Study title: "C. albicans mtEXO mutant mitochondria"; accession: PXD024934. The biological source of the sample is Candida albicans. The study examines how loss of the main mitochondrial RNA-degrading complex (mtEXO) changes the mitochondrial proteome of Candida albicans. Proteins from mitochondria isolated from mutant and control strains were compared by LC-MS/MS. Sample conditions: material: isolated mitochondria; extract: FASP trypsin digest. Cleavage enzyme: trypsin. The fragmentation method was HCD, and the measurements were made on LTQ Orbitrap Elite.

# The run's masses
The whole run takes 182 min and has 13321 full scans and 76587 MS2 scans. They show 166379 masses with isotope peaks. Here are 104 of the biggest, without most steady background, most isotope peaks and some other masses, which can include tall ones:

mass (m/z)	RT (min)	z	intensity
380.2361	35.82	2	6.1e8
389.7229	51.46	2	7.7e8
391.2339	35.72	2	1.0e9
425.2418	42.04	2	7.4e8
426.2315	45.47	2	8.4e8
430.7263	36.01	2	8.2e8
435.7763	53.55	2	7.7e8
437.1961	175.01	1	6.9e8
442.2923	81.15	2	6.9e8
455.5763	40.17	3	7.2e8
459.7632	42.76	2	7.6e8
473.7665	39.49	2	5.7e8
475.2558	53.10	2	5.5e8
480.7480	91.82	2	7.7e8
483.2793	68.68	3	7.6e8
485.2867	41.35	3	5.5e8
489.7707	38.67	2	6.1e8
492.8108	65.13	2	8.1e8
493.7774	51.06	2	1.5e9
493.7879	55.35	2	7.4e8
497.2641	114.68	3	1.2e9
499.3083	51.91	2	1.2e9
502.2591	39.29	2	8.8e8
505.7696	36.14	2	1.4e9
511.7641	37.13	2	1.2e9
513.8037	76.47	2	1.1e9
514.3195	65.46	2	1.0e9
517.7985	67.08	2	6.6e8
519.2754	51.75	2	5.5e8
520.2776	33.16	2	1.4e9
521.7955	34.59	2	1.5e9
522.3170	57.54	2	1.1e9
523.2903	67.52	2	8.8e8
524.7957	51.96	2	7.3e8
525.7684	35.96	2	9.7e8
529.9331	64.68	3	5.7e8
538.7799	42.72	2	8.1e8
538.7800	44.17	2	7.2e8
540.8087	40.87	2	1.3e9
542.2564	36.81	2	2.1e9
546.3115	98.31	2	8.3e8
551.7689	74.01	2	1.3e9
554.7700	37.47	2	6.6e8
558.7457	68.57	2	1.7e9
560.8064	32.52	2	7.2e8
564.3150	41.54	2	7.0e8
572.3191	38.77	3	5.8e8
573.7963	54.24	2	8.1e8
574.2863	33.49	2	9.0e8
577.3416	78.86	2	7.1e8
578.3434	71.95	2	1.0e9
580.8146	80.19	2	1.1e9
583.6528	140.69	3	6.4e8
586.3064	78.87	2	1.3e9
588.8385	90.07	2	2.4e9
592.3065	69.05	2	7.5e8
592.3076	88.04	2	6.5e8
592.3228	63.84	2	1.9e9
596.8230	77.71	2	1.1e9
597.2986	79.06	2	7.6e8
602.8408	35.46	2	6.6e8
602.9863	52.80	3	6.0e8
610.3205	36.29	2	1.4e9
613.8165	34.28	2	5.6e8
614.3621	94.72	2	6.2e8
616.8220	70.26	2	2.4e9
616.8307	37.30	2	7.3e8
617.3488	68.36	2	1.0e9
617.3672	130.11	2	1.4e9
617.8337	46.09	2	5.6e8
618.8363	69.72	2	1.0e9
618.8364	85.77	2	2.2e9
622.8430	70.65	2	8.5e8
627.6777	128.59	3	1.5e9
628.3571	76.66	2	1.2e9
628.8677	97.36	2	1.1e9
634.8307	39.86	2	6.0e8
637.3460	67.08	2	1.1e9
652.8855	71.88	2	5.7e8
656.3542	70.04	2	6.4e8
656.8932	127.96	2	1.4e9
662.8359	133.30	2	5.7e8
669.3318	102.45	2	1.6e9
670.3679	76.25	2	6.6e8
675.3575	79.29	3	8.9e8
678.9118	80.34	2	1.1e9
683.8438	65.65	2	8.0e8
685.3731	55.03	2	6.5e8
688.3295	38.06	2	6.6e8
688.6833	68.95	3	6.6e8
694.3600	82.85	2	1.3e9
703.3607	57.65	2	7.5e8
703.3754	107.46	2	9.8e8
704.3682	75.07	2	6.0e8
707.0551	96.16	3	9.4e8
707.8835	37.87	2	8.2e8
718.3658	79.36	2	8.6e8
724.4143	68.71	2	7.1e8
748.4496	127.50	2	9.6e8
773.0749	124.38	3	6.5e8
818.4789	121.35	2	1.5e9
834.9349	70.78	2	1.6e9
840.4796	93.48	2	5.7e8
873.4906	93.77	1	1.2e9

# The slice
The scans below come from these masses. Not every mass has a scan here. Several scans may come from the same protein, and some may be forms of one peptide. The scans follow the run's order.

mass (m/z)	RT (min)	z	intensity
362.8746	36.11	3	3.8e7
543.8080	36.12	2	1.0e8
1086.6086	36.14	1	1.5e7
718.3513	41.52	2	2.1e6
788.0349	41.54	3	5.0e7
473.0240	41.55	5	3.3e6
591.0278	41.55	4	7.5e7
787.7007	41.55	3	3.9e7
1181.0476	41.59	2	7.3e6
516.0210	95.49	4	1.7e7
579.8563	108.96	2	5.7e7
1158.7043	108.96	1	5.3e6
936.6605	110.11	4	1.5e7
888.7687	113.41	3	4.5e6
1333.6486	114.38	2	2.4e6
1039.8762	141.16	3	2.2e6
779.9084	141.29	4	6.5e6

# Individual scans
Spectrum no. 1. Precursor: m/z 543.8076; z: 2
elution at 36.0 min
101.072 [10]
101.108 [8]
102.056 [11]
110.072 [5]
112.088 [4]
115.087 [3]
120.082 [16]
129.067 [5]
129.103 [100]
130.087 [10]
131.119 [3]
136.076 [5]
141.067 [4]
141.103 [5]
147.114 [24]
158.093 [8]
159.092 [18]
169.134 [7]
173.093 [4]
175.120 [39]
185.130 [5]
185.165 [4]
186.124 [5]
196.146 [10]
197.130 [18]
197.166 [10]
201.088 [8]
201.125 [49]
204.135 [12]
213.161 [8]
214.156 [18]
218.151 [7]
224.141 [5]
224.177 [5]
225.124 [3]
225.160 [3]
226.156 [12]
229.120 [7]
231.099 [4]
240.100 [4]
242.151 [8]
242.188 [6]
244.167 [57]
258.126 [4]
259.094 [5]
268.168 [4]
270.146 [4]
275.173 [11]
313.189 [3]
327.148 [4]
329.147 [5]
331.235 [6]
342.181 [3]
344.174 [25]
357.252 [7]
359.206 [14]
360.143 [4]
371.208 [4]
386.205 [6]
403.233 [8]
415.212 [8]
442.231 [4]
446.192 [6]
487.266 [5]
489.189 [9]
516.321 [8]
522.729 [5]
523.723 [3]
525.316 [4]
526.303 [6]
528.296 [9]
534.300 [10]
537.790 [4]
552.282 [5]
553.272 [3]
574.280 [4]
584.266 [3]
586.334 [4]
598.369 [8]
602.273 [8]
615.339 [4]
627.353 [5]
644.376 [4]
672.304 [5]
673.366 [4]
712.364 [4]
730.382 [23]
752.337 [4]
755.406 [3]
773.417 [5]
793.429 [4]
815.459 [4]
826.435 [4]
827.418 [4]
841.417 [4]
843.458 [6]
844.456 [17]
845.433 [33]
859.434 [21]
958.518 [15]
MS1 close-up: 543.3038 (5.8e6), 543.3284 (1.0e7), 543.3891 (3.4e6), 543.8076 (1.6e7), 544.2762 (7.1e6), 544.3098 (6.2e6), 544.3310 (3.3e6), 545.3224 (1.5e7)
Putative IDs:
1. KLTEEELPK: highly likely
Assignments: [(101.108, "a1"), (102.056, "E immonium"), (129.103, "y1-H2O"), (130.087, "y1-NH3"), (147.114, "y1"), (224.177, "b2-H2O"), (225.160, "b2-NH3"), (226.156, "y2-H2O"), (242.188, "b2"), (244.167, "y2"), (357.252, "y3"), (615.339, "y5"), (712.364, "b6-H2O"), (815.459, "a7"), (827.418, "y7-H2O"), (843.458, "b7"), (845.433, "y7"), (958.518, "y8")]
Another precursor seems to contribute: QLAEQIQAGK/2 at m/z 543.30, with y2 204.135, b2 242.151, y3 275.173, b3 313.189, y4 403.233, b4 442.231, y5 516.321, y6 644.376, y7 773.417, y8 844.456

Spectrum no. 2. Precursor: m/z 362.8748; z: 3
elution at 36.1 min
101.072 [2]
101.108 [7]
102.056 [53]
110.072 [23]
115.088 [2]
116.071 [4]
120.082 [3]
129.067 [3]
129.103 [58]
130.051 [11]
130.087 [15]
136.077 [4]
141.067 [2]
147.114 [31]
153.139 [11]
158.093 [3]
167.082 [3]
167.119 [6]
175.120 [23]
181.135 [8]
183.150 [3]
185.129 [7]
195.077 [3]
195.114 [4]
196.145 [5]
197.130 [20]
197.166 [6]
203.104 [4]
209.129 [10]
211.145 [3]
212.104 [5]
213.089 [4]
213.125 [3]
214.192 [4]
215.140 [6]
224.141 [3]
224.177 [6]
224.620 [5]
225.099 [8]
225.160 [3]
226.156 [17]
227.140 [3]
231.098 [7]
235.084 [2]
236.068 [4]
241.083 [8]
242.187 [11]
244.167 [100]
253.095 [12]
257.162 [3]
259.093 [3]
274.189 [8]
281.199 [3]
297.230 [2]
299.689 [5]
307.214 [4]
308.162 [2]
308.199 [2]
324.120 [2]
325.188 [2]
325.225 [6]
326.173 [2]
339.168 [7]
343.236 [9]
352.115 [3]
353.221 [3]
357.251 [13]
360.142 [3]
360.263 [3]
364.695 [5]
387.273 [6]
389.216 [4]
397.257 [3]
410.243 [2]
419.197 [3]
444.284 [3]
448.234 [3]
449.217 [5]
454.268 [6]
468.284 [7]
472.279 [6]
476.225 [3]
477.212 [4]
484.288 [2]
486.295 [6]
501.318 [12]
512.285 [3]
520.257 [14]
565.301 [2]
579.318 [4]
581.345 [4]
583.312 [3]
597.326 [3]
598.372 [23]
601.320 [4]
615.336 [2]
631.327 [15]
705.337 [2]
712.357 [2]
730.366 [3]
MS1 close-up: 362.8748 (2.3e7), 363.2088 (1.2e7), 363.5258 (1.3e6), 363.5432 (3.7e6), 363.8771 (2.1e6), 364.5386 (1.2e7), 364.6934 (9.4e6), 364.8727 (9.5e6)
Same neutral mass as scan 1, at another charge and at about the same time. The peaks in common include scan 1's b2, y1, y2, y3 and y5.
Putative IDs:
1. KLTEEELPK: almost certain
Assignments: [(101.108, "a1"), (102.056, "E immonium"), (129.103, "y1-H2O"), (130.087, "y1-NH3"), (147.114, "y1"), (214.192, "a2"), (224.177, "b2-H2O"), (225.160, "b2-NH3"), (226.156, "y2-H2O"), (227.140, "y2-NH3"), (242.187, "b2"), (244.167, "y2"), (325.225, "b3-H2O"), (343.236, "b3"), (357.251, "y3"), (360.142, "int. TEE"), (444.284, "a4"), (454.268, "b4-H2O"), (468.284, "y4-H2O"), (472.279, "b4"), (486.295, "y4"), (583.312, "b5-H2O"), (597.326, "y5-H2O"), (601.320, "b5"), (615.336, "y5"), (712.357, "b6-H2O"), (730.366, "b6")]

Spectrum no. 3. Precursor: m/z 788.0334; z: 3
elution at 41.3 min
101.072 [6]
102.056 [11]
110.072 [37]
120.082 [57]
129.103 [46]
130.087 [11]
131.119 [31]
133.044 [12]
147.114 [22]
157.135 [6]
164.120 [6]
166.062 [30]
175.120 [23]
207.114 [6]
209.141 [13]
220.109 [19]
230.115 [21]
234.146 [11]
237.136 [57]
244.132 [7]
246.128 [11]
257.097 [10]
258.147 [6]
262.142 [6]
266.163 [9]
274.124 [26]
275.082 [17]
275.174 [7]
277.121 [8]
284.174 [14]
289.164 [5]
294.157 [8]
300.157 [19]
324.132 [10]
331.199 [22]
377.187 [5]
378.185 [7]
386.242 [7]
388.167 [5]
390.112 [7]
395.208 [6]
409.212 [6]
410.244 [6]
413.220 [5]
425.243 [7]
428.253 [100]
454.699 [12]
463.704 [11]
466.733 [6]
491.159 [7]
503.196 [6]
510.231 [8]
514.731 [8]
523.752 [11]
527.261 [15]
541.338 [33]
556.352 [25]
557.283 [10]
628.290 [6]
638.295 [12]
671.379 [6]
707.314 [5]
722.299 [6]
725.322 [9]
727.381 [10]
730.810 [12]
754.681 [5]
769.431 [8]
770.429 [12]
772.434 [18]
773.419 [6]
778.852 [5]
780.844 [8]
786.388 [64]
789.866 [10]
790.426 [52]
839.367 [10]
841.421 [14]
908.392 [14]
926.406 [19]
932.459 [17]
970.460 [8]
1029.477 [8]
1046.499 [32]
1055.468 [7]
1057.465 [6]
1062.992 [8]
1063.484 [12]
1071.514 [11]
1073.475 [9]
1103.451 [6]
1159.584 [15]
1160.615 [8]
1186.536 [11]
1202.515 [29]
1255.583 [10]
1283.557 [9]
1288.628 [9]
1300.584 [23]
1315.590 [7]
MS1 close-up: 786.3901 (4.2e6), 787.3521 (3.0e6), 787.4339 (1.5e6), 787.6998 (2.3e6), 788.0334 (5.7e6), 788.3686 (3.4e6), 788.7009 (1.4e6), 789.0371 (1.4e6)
Putative IDs:
1. VHGTDQSNSFEINC[Carbamidomethyl]TDKPPSK with an M+1 precursor: almost certain
Assignments: [(101.072, "Q immonium"), (102.056, "E immonium"), (110.072, "H immonium"), (120.082, "F immonium"), (129.103, "y1-H2O"), (130.087, "y1-NH3"), (133.044, "C(cam) immonium"), (147.114, "y1"), (209.141, "a2"), (234.146, "y2"), (237.136, "b2"), (244.132, "int. DK"), (266.163, "a3"), (275.082, "int. NC[Carbamidomethyl]"), (277.121, "int. FE"), (294.157, "b3"), (331.199, "y3"), (377.187, "b4-H2O"), (388.167, "int. INC[Carbamidomethyl]"), (395.208, "b4"), (410.244, "y4-H2O"), (428.253, "y4"), (454.699, "b9-H2O(2+)"), (463.704, "b9(2+)"), (466.733, "y8(2+)"), (491.159, "int. NC[Carbamidomethyl]TD"), (510.231, "b5"), (523.752, "y9(2+)"), (556.352, "y5"), (638.295, "b6"), (671.379, "y6"), (707.314, "b7-H2O"), (725.322, "b7"), (754.681, "y20(3+)"), (772.434, "y7"), (839.367, "b8"), (908.392, "b9-H2O"), (926.406, "b9"), (932.459, "y8"), (1029.477, "y9-NH3"), (1046.499, "y9"), (1055.468, "b10-H2O"), (1062.992, "y19(2+)"), (1073.475, "b10"), (1159.584, "y10"), (1202.515, "b11"), (1288.628, "y11"), (1315.590, "b12")]

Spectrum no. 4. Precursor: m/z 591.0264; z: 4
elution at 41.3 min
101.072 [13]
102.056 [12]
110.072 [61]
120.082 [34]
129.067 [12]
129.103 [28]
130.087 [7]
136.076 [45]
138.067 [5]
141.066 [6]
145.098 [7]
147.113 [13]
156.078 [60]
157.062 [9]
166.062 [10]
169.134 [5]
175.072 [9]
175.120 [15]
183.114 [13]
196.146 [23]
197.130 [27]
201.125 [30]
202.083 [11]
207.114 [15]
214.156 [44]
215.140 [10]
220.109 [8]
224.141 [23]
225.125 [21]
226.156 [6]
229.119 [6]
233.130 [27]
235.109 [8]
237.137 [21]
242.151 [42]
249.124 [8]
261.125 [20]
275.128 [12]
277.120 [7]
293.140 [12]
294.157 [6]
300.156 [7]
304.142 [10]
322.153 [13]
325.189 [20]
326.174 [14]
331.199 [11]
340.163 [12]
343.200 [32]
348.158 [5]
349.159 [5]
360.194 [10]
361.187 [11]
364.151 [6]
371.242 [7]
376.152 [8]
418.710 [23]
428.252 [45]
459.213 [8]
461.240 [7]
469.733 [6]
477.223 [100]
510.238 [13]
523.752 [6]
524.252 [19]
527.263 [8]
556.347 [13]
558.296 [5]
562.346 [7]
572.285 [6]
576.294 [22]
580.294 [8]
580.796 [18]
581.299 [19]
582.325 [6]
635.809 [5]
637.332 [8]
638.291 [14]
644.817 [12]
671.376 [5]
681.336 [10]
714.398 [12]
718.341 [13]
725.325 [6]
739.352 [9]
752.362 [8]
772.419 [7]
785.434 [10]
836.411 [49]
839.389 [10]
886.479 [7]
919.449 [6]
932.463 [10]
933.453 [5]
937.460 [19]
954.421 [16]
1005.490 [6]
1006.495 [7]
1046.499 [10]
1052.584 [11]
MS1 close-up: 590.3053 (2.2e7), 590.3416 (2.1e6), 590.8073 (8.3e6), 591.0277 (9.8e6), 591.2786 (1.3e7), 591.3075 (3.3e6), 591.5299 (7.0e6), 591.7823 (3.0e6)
Putative IDs:
1. VHGTDQSNSFEINC[Carbamidomethyl]TDKPPSK: almost certain
Assignments: [(101.072, "Q immonium"), (102.056, "E immonium"), (110.072, "H immonium"), (120.082, "F immonium"), (129.103, "y1-H2O"), (130.087, "y1-NH3"), (147.113, "y1"), (237.137, "b2"), (294.157, "b3"), (331.199, "y3"), (364.151, "int. SFE"), (428.252, "y4"), (510.238, "b5"), (523.752, "y9(2+)"), (556.347, "y5"), (580.294, "y10(2+)"), (635.809, "y11-H2O(2+)"), (638.291, "b6"), (644.817, "y11(2+)"), (671.376, "y6"), (725.325, "b7"), (772.419, "y7"), (932.463, "y8"), (1046.499, "y9")]
Another precursor seems to contribute: QLTPYVPSHH/2 at m/z 589.80, with y1 156.078, b2 242.151, y2 293.140, b3 343.200, y4 477.223, y5 576.294, y6 739.352, y7 836.411, y8 937.460

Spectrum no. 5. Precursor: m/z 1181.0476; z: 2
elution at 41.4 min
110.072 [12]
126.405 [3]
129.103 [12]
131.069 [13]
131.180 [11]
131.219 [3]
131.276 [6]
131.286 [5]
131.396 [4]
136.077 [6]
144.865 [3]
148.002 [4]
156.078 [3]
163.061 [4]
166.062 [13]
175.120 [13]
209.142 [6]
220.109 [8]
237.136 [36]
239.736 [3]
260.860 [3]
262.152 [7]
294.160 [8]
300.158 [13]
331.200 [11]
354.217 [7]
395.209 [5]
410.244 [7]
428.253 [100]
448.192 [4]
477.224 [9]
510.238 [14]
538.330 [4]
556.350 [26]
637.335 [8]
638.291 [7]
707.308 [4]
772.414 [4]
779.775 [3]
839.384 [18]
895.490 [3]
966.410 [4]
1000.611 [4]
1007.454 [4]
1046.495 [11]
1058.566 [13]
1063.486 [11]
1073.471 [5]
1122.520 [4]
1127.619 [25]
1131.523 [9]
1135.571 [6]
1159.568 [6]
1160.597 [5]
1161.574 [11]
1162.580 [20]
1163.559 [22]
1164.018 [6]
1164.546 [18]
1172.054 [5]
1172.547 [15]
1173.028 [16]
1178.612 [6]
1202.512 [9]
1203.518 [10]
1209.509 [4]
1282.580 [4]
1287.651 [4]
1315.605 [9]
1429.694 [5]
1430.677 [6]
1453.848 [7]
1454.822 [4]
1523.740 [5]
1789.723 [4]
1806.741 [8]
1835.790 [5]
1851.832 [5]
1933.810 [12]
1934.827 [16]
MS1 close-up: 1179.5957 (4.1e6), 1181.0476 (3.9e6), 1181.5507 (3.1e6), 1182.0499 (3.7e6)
Same neutral mass as scan 4, in a different charge state and at about the same time. Shared peaks include scan 4's b3, b5, b6, y3, y4, y5, y7 and y9.
Putative IDs:
1. VHGTDQSNSFEINC[Carbamidomethyl]TDKPPSK: almost certain
Assignments: [(110.072, "H immonium"), (129.103, "y1-H2O"), (209.142, "a2"), (237.136, "b2"), (294.160, "b3"), (331.200, "y3"), (395.209, "b4"), (410.244, "y4-H2O"), (428.253, "y4"), (510.238, "b5"), (538.330, "y5-H2O"), (556.350, "y5"), (638.291, "b6"), (707.308, "b7-H2O"), (772.414, "y7"), (839.384, "b8"), (1007.454, "b18-NH3(2+)"), (1046.495, "y9"), (1073.471, "b10"), (1122.520, "y20-H2O(2+)"), (1131.523, "y20(2+)"), (1159.568, "y10"), (1172.054, "parent-H2O(2+)"), (1172.547, "parent-NH3(2+)"), (1202.512, "b11"), (1203.518, "b11 13C"), (1315.605, "b12"), (1851.832, "y16"), (1933.810, "b17"), (1934.827, "b17 13C")]

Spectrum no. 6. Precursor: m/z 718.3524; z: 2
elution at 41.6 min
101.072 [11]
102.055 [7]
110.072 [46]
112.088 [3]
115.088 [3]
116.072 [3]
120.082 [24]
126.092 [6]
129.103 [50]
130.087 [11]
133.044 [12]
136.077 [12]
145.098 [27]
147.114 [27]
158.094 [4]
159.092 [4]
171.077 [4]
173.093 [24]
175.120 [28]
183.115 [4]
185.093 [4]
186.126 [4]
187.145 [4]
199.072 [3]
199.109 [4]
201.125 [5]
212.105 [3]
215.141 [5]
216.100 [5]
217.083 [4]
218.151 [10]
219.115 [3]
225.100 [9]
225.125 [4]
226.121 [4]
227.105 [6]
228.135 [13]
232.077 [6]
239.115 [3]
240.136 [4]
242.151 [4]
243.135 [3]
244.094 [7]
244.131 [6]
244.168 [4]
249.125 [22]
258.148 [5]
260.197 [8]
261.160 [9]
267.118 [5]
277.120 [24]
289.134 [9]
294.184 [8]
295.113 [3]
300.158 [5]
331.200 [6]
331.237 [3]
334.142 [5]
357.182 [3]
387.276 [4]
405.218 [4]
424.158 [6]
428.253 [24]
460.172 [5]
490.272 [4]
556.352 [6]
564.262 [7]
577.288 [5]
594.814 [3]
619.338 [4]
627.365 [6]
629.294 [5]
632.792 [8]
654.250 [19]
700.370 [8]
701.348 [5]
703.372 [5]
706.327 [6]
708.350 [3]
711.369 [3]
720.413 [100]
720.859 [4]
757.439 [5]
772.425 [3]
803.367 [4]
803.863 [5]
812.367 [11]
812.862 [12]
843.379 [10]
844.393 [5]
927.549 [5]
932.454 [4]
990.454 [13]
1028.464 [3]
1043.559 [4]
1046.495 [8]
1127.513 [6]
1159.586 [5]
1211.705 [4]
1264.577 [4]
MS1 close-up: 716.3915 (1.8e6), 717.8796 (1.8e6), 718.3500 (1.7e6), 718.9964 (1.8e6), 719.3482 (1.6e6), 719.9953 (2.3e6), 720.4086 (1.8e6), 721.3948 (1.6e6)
Relative to scan 4, this peptide measures about 925.39 Da lighter. The two peak together, so the shorter may have broken off the longer in the ion source. Recurring here: scan 4's y1, y3, y4, y5, y7, y8 and y9.
Putative IDs:
1. FEINC[Carbamidomethyl]TDKPPSK: almost certain
Assignments: [(102.055, "E immonium"), (120.082, "F immonium"), (129.103, "y1-H2O"), (130.087, "y1-NH3"), (133.044, "C(cam) immonium"), (147.114, "y1"), (249.125, "a2"), (277.120, "b2"), (331.200, "y3"), (428.253, "y4"), (556.352, "y5"), (772.425, "y7"), (932.454, "y8"), (1046.495, "y9"), (1159.586, "y10")]

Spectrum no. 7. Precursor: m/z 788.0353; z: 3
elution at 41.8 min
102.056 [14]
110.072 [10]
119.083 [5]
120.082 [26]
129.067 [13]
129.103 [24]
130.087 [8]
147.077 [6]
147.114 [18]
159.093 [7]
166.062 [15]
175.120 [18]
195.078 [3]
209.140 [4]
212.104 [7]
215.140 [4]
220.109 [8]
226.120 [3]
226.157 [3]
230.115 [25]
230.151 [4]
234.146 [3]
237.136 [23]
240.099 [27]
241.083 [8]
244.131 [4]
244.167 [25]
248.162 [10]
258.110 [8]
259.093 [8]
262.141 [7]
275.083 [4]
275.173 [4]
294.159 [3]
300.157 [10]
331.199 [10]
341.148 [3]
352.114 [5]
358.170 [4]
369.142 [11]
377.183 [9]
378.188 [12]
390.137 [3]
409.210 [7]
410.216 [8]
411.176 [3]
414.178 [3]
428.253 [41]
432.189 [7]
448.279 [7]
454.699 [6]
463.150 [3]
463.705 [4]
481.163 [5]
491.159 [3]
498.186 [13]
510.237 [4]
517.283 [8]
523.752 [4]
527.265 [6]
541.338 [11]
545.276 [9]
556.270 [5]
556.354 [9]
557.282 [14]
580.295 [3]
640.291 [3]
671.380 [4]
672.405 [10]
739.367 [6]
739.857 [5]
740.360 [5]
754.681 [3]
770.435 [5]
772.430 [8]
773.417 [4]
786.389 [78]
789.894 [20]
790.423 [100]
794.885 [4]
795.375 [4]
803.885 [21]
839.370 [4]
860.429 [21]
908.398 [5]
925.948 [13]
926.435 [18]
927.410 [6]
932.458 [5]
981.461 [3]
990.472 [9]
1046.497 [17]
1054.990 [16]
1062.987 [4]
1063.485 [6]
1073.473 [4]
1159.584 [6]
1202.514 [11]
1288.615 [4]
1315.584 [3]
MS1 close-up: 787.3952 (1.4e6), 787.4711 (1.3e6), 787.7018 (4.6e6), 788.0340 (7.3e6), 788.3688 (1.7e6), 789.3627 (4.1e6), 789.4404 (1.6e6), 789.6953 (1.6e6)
Putative IDs:
1. VHGTDQSNSFEINC[Carbamidomethyl]TDKPPSK with an M+1 precursor: almost certain
Assignments: [(102.056, "E immonium"), (110.072, "H immonium"), (120.082, "F immonium"), (129.103, "y1-H2O"), (130.087, "y1-NH3"), (147.114, "y1"), (209.140, "a2"), (234.146, "y2"), (237.136, "b2"), (294.159, "b3"), (331.199, "y3"), (428.253, "y4"), (454.699, "b9-H2O(2+)"), (463.705, "b9(2+)"), (491.159, "int. NC[Carbamidomethyl]TD"), (510.237, "b5"), (523.752, "y9(2+)"), (556.354, "y5"), (580.295, "y10(2+)"), (671.380, "y6"), (754.681, "y20(3+)"), (772.430, "y7"), (839.370, "b8"), (908.398, "b9-H2O"), (926.435, "y16(2+)"), (932.458, "y8"), (1046.497, "y9"), (1062.987, "y19(2+)"), (1063.485, "y19(2+) 13C"), (1073.473, "b10"), (1159.584, "y10"), (1202.514, "b11"), (1288.615, "y11"), (1315.584, "b12")]

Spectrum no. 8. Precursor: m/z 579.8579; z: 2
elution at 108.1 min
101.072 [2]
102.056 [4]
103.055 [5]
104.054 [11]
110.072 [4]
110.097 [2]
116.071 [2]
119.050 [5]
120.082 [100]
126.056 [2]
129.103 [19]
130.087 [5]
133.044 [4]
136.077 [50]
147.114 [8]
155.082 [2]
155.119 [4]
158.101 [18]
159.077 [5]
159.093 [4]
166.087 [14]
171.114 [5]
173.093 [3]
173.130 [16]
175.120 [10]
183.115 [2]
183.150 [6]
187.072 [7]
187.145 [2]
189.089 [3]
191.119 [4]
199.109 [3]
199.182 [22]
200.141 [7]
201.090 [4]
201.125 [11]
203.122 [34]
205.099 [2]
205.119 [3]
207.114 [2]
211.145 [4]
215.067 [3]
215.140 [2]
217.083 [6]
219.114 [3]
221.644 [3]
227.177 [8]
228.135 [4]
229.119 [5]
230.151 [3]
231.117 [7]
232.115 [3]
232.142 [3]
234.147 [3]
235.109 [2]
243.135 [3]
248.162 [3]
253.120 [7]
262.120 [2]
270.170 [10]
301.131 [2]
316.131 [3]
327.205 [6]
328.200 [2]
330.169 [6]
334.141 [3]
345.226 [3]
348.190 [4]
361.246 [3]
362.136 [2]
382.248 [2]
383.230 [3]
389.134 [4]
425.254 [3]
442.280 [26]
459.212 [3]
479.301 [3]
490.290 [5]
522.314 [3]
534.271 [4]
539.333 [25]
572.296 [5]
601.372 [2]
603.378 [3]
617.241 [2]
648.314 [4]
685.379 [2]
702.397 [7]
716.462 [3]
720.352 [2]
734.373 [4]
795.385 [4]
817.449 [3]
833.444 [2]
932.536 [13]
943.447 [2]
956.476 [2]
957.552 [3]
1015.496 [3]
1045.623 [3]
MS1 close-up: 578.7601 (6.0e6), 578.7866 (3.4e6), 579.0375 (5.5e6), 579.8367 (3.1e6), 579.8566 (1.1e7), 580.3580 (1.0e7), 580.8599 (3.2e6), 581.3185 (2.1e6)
Putative IDs:
1. ILSELIEITK: highly likely
Assignments: [(102.056, "E immonium"), (129.103, "y1-H2O"), (130.087, "y1-NH3"), (147.114, "y1"), (199.182, "a2"), (227.177, "b2"), (230.151, "y2-H2O"), (248.162, "y2"), (361.246, "y3"), (490.290, "y4"), (603.378, "y5"), (716.462, "y6"), (932.536, "y8"), (1045.623, "y9")]

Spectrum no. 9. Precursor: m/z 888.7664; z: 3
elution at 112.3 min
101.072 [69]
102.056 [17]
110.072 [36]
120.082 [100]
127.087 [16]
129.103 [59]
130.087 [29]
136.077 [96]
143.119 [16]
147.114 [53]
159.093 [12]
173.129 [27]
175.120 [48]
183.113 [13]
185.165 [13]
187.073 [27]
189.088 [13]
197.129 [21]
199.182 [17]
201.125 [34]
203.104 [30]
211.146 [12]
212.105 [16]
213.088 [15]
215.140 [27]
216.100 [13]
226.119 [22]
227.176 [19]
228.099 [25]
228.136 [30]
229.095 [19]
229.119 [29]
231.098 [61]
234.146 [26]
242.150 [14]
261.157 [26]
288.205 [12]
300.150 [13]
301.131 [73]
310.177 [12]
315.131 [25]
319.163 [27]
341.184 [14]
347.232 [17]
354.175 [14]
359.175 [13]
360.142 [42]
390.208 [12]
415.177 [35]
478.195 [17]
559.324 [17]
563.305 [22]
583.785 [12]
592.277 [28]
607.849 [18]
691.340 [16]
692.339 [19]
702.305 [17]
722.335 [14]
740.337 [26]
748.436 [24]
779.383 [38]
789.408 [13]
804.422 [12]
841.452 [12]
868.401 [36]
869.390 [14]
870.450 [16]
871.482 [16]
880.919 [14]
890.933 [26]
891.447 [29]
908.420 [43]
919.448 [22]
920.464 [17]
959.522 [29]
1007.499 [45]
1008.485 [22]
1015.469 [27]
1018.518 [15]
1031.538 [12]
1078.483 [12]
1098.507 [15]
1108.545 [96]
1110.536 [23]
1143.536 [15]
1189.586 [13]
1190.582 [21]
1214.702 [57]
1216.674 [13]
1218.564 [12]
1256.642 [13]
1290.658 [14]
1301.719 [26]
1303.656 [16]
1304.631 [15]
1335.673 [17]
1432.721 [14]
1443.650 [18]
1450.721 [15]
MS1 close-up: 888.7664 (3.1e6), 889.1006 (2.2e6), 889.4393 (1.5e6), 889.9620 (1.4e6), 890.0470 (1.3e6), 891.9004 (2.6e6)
Putative IDs:
1. YHNPDIQFTVNNITVESESELSK: almost certain
Assignments: [(101.072, "Q immonium"), (102.056, "E immonium"), (110.072, "H immonium"), (120.082, "F immonium"), (129.103, "y1-H2O"), (130.087, "y1-NH3"), (136.077, "Y immonium"), (147.114, "y1"), (234.146, "y2"), (301.131, "b2"), (347.232, "y3"), (415.177, "b3"), (563.305, "y5"), (692.339, "y6"), (722.335, "b12(2+)"), (740.337, "b6"), (779.383, "y7"), (868.401, "b7"), (908.420, "y8"), (1007.499, "y9"), (1015.469, "b8"), (1098.507, "b9-H2O"), (1108.545, "y10"), (1335.673, "y12"), (1443.650, "b12")]

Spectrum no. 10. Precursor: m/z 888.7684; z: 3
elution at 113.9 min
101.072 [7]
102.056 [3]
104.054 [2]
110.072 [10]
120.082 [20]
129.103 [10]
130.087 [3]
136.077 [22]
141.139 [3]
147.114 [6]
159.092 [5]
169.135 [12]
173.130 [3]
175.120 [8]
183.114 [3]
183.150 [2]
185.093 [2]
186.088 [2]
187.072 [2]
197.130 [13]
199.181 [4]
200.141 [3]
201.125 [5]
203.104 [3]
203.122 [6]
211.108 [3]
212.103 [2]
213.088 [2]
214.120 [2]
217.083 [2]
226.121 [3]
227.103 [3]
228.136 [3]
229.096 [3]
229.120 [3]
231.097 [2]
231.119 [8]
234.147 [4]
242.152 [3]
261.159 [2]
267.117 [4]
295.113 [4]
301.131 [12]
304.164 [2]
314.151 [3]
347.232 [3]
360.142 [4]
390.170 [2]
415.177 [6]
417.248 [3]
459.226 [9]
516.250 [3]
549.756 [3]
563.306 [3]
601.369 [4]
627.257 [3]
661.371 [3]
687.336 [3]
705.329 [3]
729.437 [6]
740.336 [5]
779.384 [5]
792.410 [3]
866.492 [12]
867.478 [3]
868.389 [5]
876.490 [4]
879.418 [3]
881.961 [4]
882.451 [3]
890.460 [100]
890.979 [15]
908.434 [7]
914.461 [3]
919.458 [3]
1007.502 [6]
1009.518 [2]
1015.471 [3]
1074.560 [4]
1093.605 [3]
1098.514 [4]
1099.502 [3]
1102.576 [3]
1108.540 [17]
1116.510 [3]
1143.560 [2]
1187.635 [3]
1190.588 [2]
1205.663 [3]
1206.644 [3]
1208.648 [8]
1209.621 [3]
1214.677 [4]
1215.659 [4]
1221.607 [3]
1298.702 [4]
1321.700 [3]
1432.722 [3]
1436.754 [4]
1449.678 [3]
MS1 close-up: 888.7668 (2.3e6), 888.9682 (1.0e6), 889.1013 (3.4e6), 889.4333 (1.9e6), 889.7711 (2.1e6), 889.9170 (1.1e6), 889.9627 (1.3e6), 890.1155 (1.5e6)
Same precursor as scan 9, but 2 min later. Shared peaks include that scan's y1, y2, y3, y5, y7, y8, y9 and y10.
Putative IDs:
1. YHNPDIQFTVNNITVESESELSK: almost certain
Assignments: [(101.072, "Q immonium"), (102.056, "E immonium"), (110.072, "H immonium"), (120.082, "F immonium"), (129.103, "y1-H2O"), (130.087, "y1-NH3"), (136.077, "Y immonium"), (147.114, "y1"), (234.147, "y2"), (301.131, "b2"), (347.232, "y3"), (415.177, "b3"), (549.756, "b9-H2O(2+)"), (563.306, "y5"), (627.257, "b5"), (740.336, "b6"), (779.384, "y7"), (868.389, "b7"), (908.434, "y8"), (1007.502, "y9"), (1015.471, "b8"), (1098.514, "b9-H2O"), (1099.502, "b9-NH3"), (1108.540, "y10"), (1116.510, "b9"), (1221.607, "y11")]

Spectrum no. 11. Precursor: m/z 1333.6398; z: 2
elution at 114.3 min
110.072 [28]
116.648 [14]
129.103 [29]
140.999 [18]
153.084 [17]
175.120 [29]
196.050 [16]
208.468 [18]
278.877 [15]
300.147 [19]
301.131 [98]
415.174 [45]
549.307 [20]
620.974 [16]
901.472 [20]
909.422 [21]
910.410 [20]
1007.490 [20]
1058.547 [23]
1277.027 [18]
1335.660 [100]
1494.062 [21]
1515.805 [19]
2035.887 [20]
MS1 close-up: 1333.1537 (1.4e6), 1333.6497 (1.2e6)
Putative IDs:
1. YHNPDIQFTVN[Deamidated]NITVESESELSK with an M+1 precursor: about even
Assignments: [(110.072, "H immonium"), (129.103, "y1-H2O"), (301.131, "b2"), (415.174, "b3"), (1007.490, "y9"), (1335.660, "y12")]

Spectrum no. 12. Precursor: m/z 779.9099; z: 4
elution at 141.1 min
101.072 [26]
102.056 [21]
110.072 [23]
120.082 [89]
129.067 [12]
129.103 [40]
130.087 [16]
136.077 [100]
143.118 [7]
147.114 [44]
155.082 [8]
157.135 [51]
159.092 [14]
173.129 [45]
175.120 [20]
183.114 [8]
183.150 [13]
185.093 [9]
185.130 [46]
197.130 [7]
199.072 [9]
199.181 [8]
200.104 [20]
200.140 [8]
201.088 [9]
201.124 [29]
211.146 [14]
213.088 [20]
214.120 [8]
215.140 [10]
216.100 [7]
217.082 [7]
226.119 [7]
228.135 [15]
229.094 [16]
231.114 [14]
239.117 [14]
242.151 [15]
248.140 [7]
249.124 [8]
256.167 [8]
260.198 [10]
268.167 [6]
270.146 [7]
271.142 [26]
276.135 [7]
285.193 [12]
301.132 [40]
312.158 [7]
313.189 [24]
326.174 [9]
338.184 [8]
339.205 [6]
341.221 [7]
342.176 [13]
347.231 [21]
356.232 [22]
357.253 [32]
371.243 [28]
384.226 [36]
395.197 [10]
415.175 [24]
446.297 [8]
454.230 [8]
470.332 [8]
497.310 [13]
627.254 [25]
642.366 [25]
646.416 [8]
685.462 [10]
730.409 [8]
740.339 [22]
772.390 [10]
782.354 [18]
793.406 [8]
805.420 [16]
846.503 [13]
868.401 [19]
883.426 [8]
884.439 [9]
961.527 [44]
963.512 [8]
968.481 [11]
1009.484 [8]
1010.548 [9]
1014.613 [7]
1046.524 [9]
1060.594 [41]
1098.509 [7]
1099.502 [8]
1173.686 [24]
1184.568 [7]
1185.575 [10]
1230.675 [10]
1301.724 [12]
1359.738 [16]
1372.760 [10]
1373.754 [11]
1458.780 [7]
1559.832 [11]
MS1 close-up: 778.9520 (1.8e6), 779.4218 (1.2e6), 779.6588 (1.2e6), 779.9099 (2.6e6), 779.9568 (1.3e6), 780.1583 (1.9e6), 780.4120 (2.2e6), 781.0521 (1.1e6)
Putative IDs:
1. YHNPDIQFTVNNITVESESELSKLPLK with an M+1 precursor: highly likely
Assignments: [(101.072, "Q immonium"), (102.056, "E immonium"), (110.072, "H immonium"), (120.082, "F immonium"), (129.103, "y1-H2O"), (130.087, "y1-NH3"), (136.077, "Y immonium"), (147.114, "y1"), (260.198, "y2"), (301.132, "b2"), (326.174, "int. PDI"), (342.176, "int. NNI"), (357.253, "y3"), (415.175, "b3"), (454.230, "int. PDIQ"), (470.332, "y4"), (627.254, "b5"), (685.462, "y6"), (740.339, "b6"), (868.401, "b7"), (1014.613, "y9"), (1098.509, "b9-H2O"), (1099.502, "b9-NH3"), (1230.675, "y11"), (1359.738, "y12"), (1458.780, "y13"), (1559.832, "y14")]

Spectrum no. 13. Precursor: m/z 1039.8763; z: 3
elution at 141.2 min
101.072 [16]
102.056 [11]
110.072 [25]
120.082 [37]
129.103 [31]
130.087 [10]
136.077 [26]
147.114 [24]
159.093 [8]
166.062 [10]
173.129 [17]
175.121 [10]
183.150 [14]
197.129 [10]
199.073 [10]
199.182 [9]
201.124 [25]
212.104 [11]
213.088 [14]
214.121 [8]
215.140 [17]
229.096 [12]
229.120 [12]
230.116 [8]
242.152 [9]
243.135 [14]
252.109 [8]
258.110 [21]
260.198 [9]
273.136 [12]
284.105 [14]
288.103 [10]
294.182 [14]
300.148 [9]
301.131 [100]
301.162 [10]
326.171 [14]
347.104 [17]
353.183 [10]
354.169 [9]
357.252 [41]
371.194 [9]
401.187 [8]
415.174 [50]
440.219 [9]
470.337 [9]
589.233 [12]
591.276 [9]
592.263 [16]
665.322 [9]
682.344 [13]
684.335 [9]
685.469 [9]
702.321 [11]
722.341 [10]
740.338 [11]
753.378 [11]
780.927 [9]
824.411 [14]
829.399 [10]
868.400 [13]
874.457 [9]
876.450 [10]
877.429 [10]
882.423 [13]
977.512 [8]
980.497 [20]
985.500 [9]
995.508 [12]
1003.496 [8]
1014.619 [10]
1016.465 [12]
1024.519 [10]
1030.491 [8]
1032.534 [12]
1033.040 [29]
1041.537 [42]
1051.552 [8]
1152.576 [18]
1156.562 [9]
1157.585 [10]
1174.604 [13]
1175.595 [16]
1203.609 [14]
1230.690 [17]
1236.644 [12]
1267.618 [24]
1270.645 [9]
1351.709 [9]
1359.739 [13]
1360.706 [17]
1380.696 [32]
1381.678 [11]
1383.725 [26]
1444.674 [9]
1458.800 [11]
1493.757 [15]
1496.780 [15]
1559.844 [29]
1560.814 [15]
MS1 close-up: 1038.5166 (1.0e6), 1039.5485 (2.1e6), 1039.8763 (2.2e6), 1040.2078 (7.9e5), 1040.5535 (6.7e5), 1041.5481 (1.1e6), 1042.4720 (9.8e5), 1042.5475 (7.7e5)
Putative IDs:
1. YHNPDIQFTVNNITVESESELSKLPLK with an M+2 precursor: highly likely
Assignments: [(101.072, "Q immonium"), (102.056, "E immonium"), (110.072, "H immonium"), (120.082, "F immonium"), (129.103, "y1-H2O"), (130.087, "y1-NH3"), (136.077, "Y immonium"), (147.114, "y1"), (260.198, "y2"), (273.136, "a2"), (301.131, "b2"), (326.171, "int. PDI"), (357.252, "y3"), (415.174, "b3"), (440.219, "int. NPDI"), (470.337, "y4"), (665.322, "b11(2+)"), (685.469, "y6"), (722.341, "b12(2+)"), (740.338, "b6"), (829.399, "b14(2+)"), (868.400, "b7"), (1014.619, "y9"), (1230.690, "y11"), (1359.739, "y12"), (1458.800, "y13"), (1559.844, "y14")]

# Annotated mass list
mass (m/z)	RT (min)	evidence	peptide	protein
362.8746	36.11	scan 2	KLTEEELPK	Mitochondrial 54S ribosomal protein MRP49 (Q5AH35)
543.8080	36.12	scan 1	KLTEEELPK	Mitochondrial 54S ribosomal protein MRP49 (Q5AH35)
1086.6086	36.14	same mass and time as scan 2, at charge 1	KLTEEELPK	Mitochondrial 54S ribosomal protein MRP49 (Q5AH35)
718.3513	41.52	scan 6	FEINC[Carbamidomethyl]TDKPPSK	Mitochondrial 54S ribosomal protein MRP49 (Q5AH35)
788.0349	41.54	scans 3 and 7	VHGTDQSNSFEINC[Carbamidomethyl]TDKPPSK with an M+1 precursor	Mitochondrial 54S ribosomal protein MRP49 (Q5AH35)
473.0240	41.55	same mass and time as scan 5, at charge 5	VHGTDQSNSFEINC[Carbamidomethyl]TDKPPSK	Mitochondrial 54S ribosomal protein MRP49 (Q5AH35)
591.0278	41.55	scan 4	VHGTDQSNSFEINC[Carbamidomethyl]TDKPPSK	Mitochondrial 54S ribosomal protein MRP49 (Q5AH35)
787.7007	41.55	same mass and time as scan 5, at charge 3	VHGTDQSNSFEINC[Carbamidomethyl]TDKPPSK	Mitochondrial 54S ribosomal protein MRP49 (Q5AH35)
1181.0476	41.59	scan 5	VHGTDQSNSFEINC[Carbamidomethyl]TDKPPSK	Mitochondrial 54S ribosomal protein MRP49 (Q5AH35)
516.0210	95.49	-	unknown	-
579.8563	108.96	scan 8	ILSELIEITK	Mitochondrial 54S ribosomal protein MRP49 (Q5AH35)
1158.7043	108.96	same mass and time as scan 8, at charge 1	ILSELIEITK	Mitochondrial 54S ribosomal protein MRP49 (Q5AH35)
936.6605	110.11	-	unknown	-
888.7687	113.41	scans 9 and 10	YHNPDIQFTVNNITVESESELSK	Mitochondrial 54S ribosomal protein MRP49 (Q5AH35)
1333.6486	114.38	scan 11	YHNPDIQFTVN[Deamidated]NITVESESELSK with an M+1 precursor (uncertain)	Mitochondrial 54S ribosomal protein MRP49 (Q5AH35), if the peptide is right
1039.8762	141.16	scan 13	YHNPDIQFTVNNITVESESELSKLPLK with an M+2 precursor	Mitochondrial 54S ribosomal protein MRP49 (Q5AH35)
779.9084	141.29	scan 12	YHNPDIQFTVNNITVESESELSKLPLK with an M+1 precursor	Mitochondrial 54S ribosomal protein MRP49 (Q5AH35)

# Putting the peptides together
- Scans 1, 2, 3, 4, 5, 6, 7, 8, 9, 10, 12 and 13: 6 peptides of Mitochondrial 54S ribosomal protein MRP49 (CAALFM_C702120CA, Q5AH35). These scans cover residues 76-102, 105-135 and 138-146 of its 153 residues. Scan 11 may belong here too.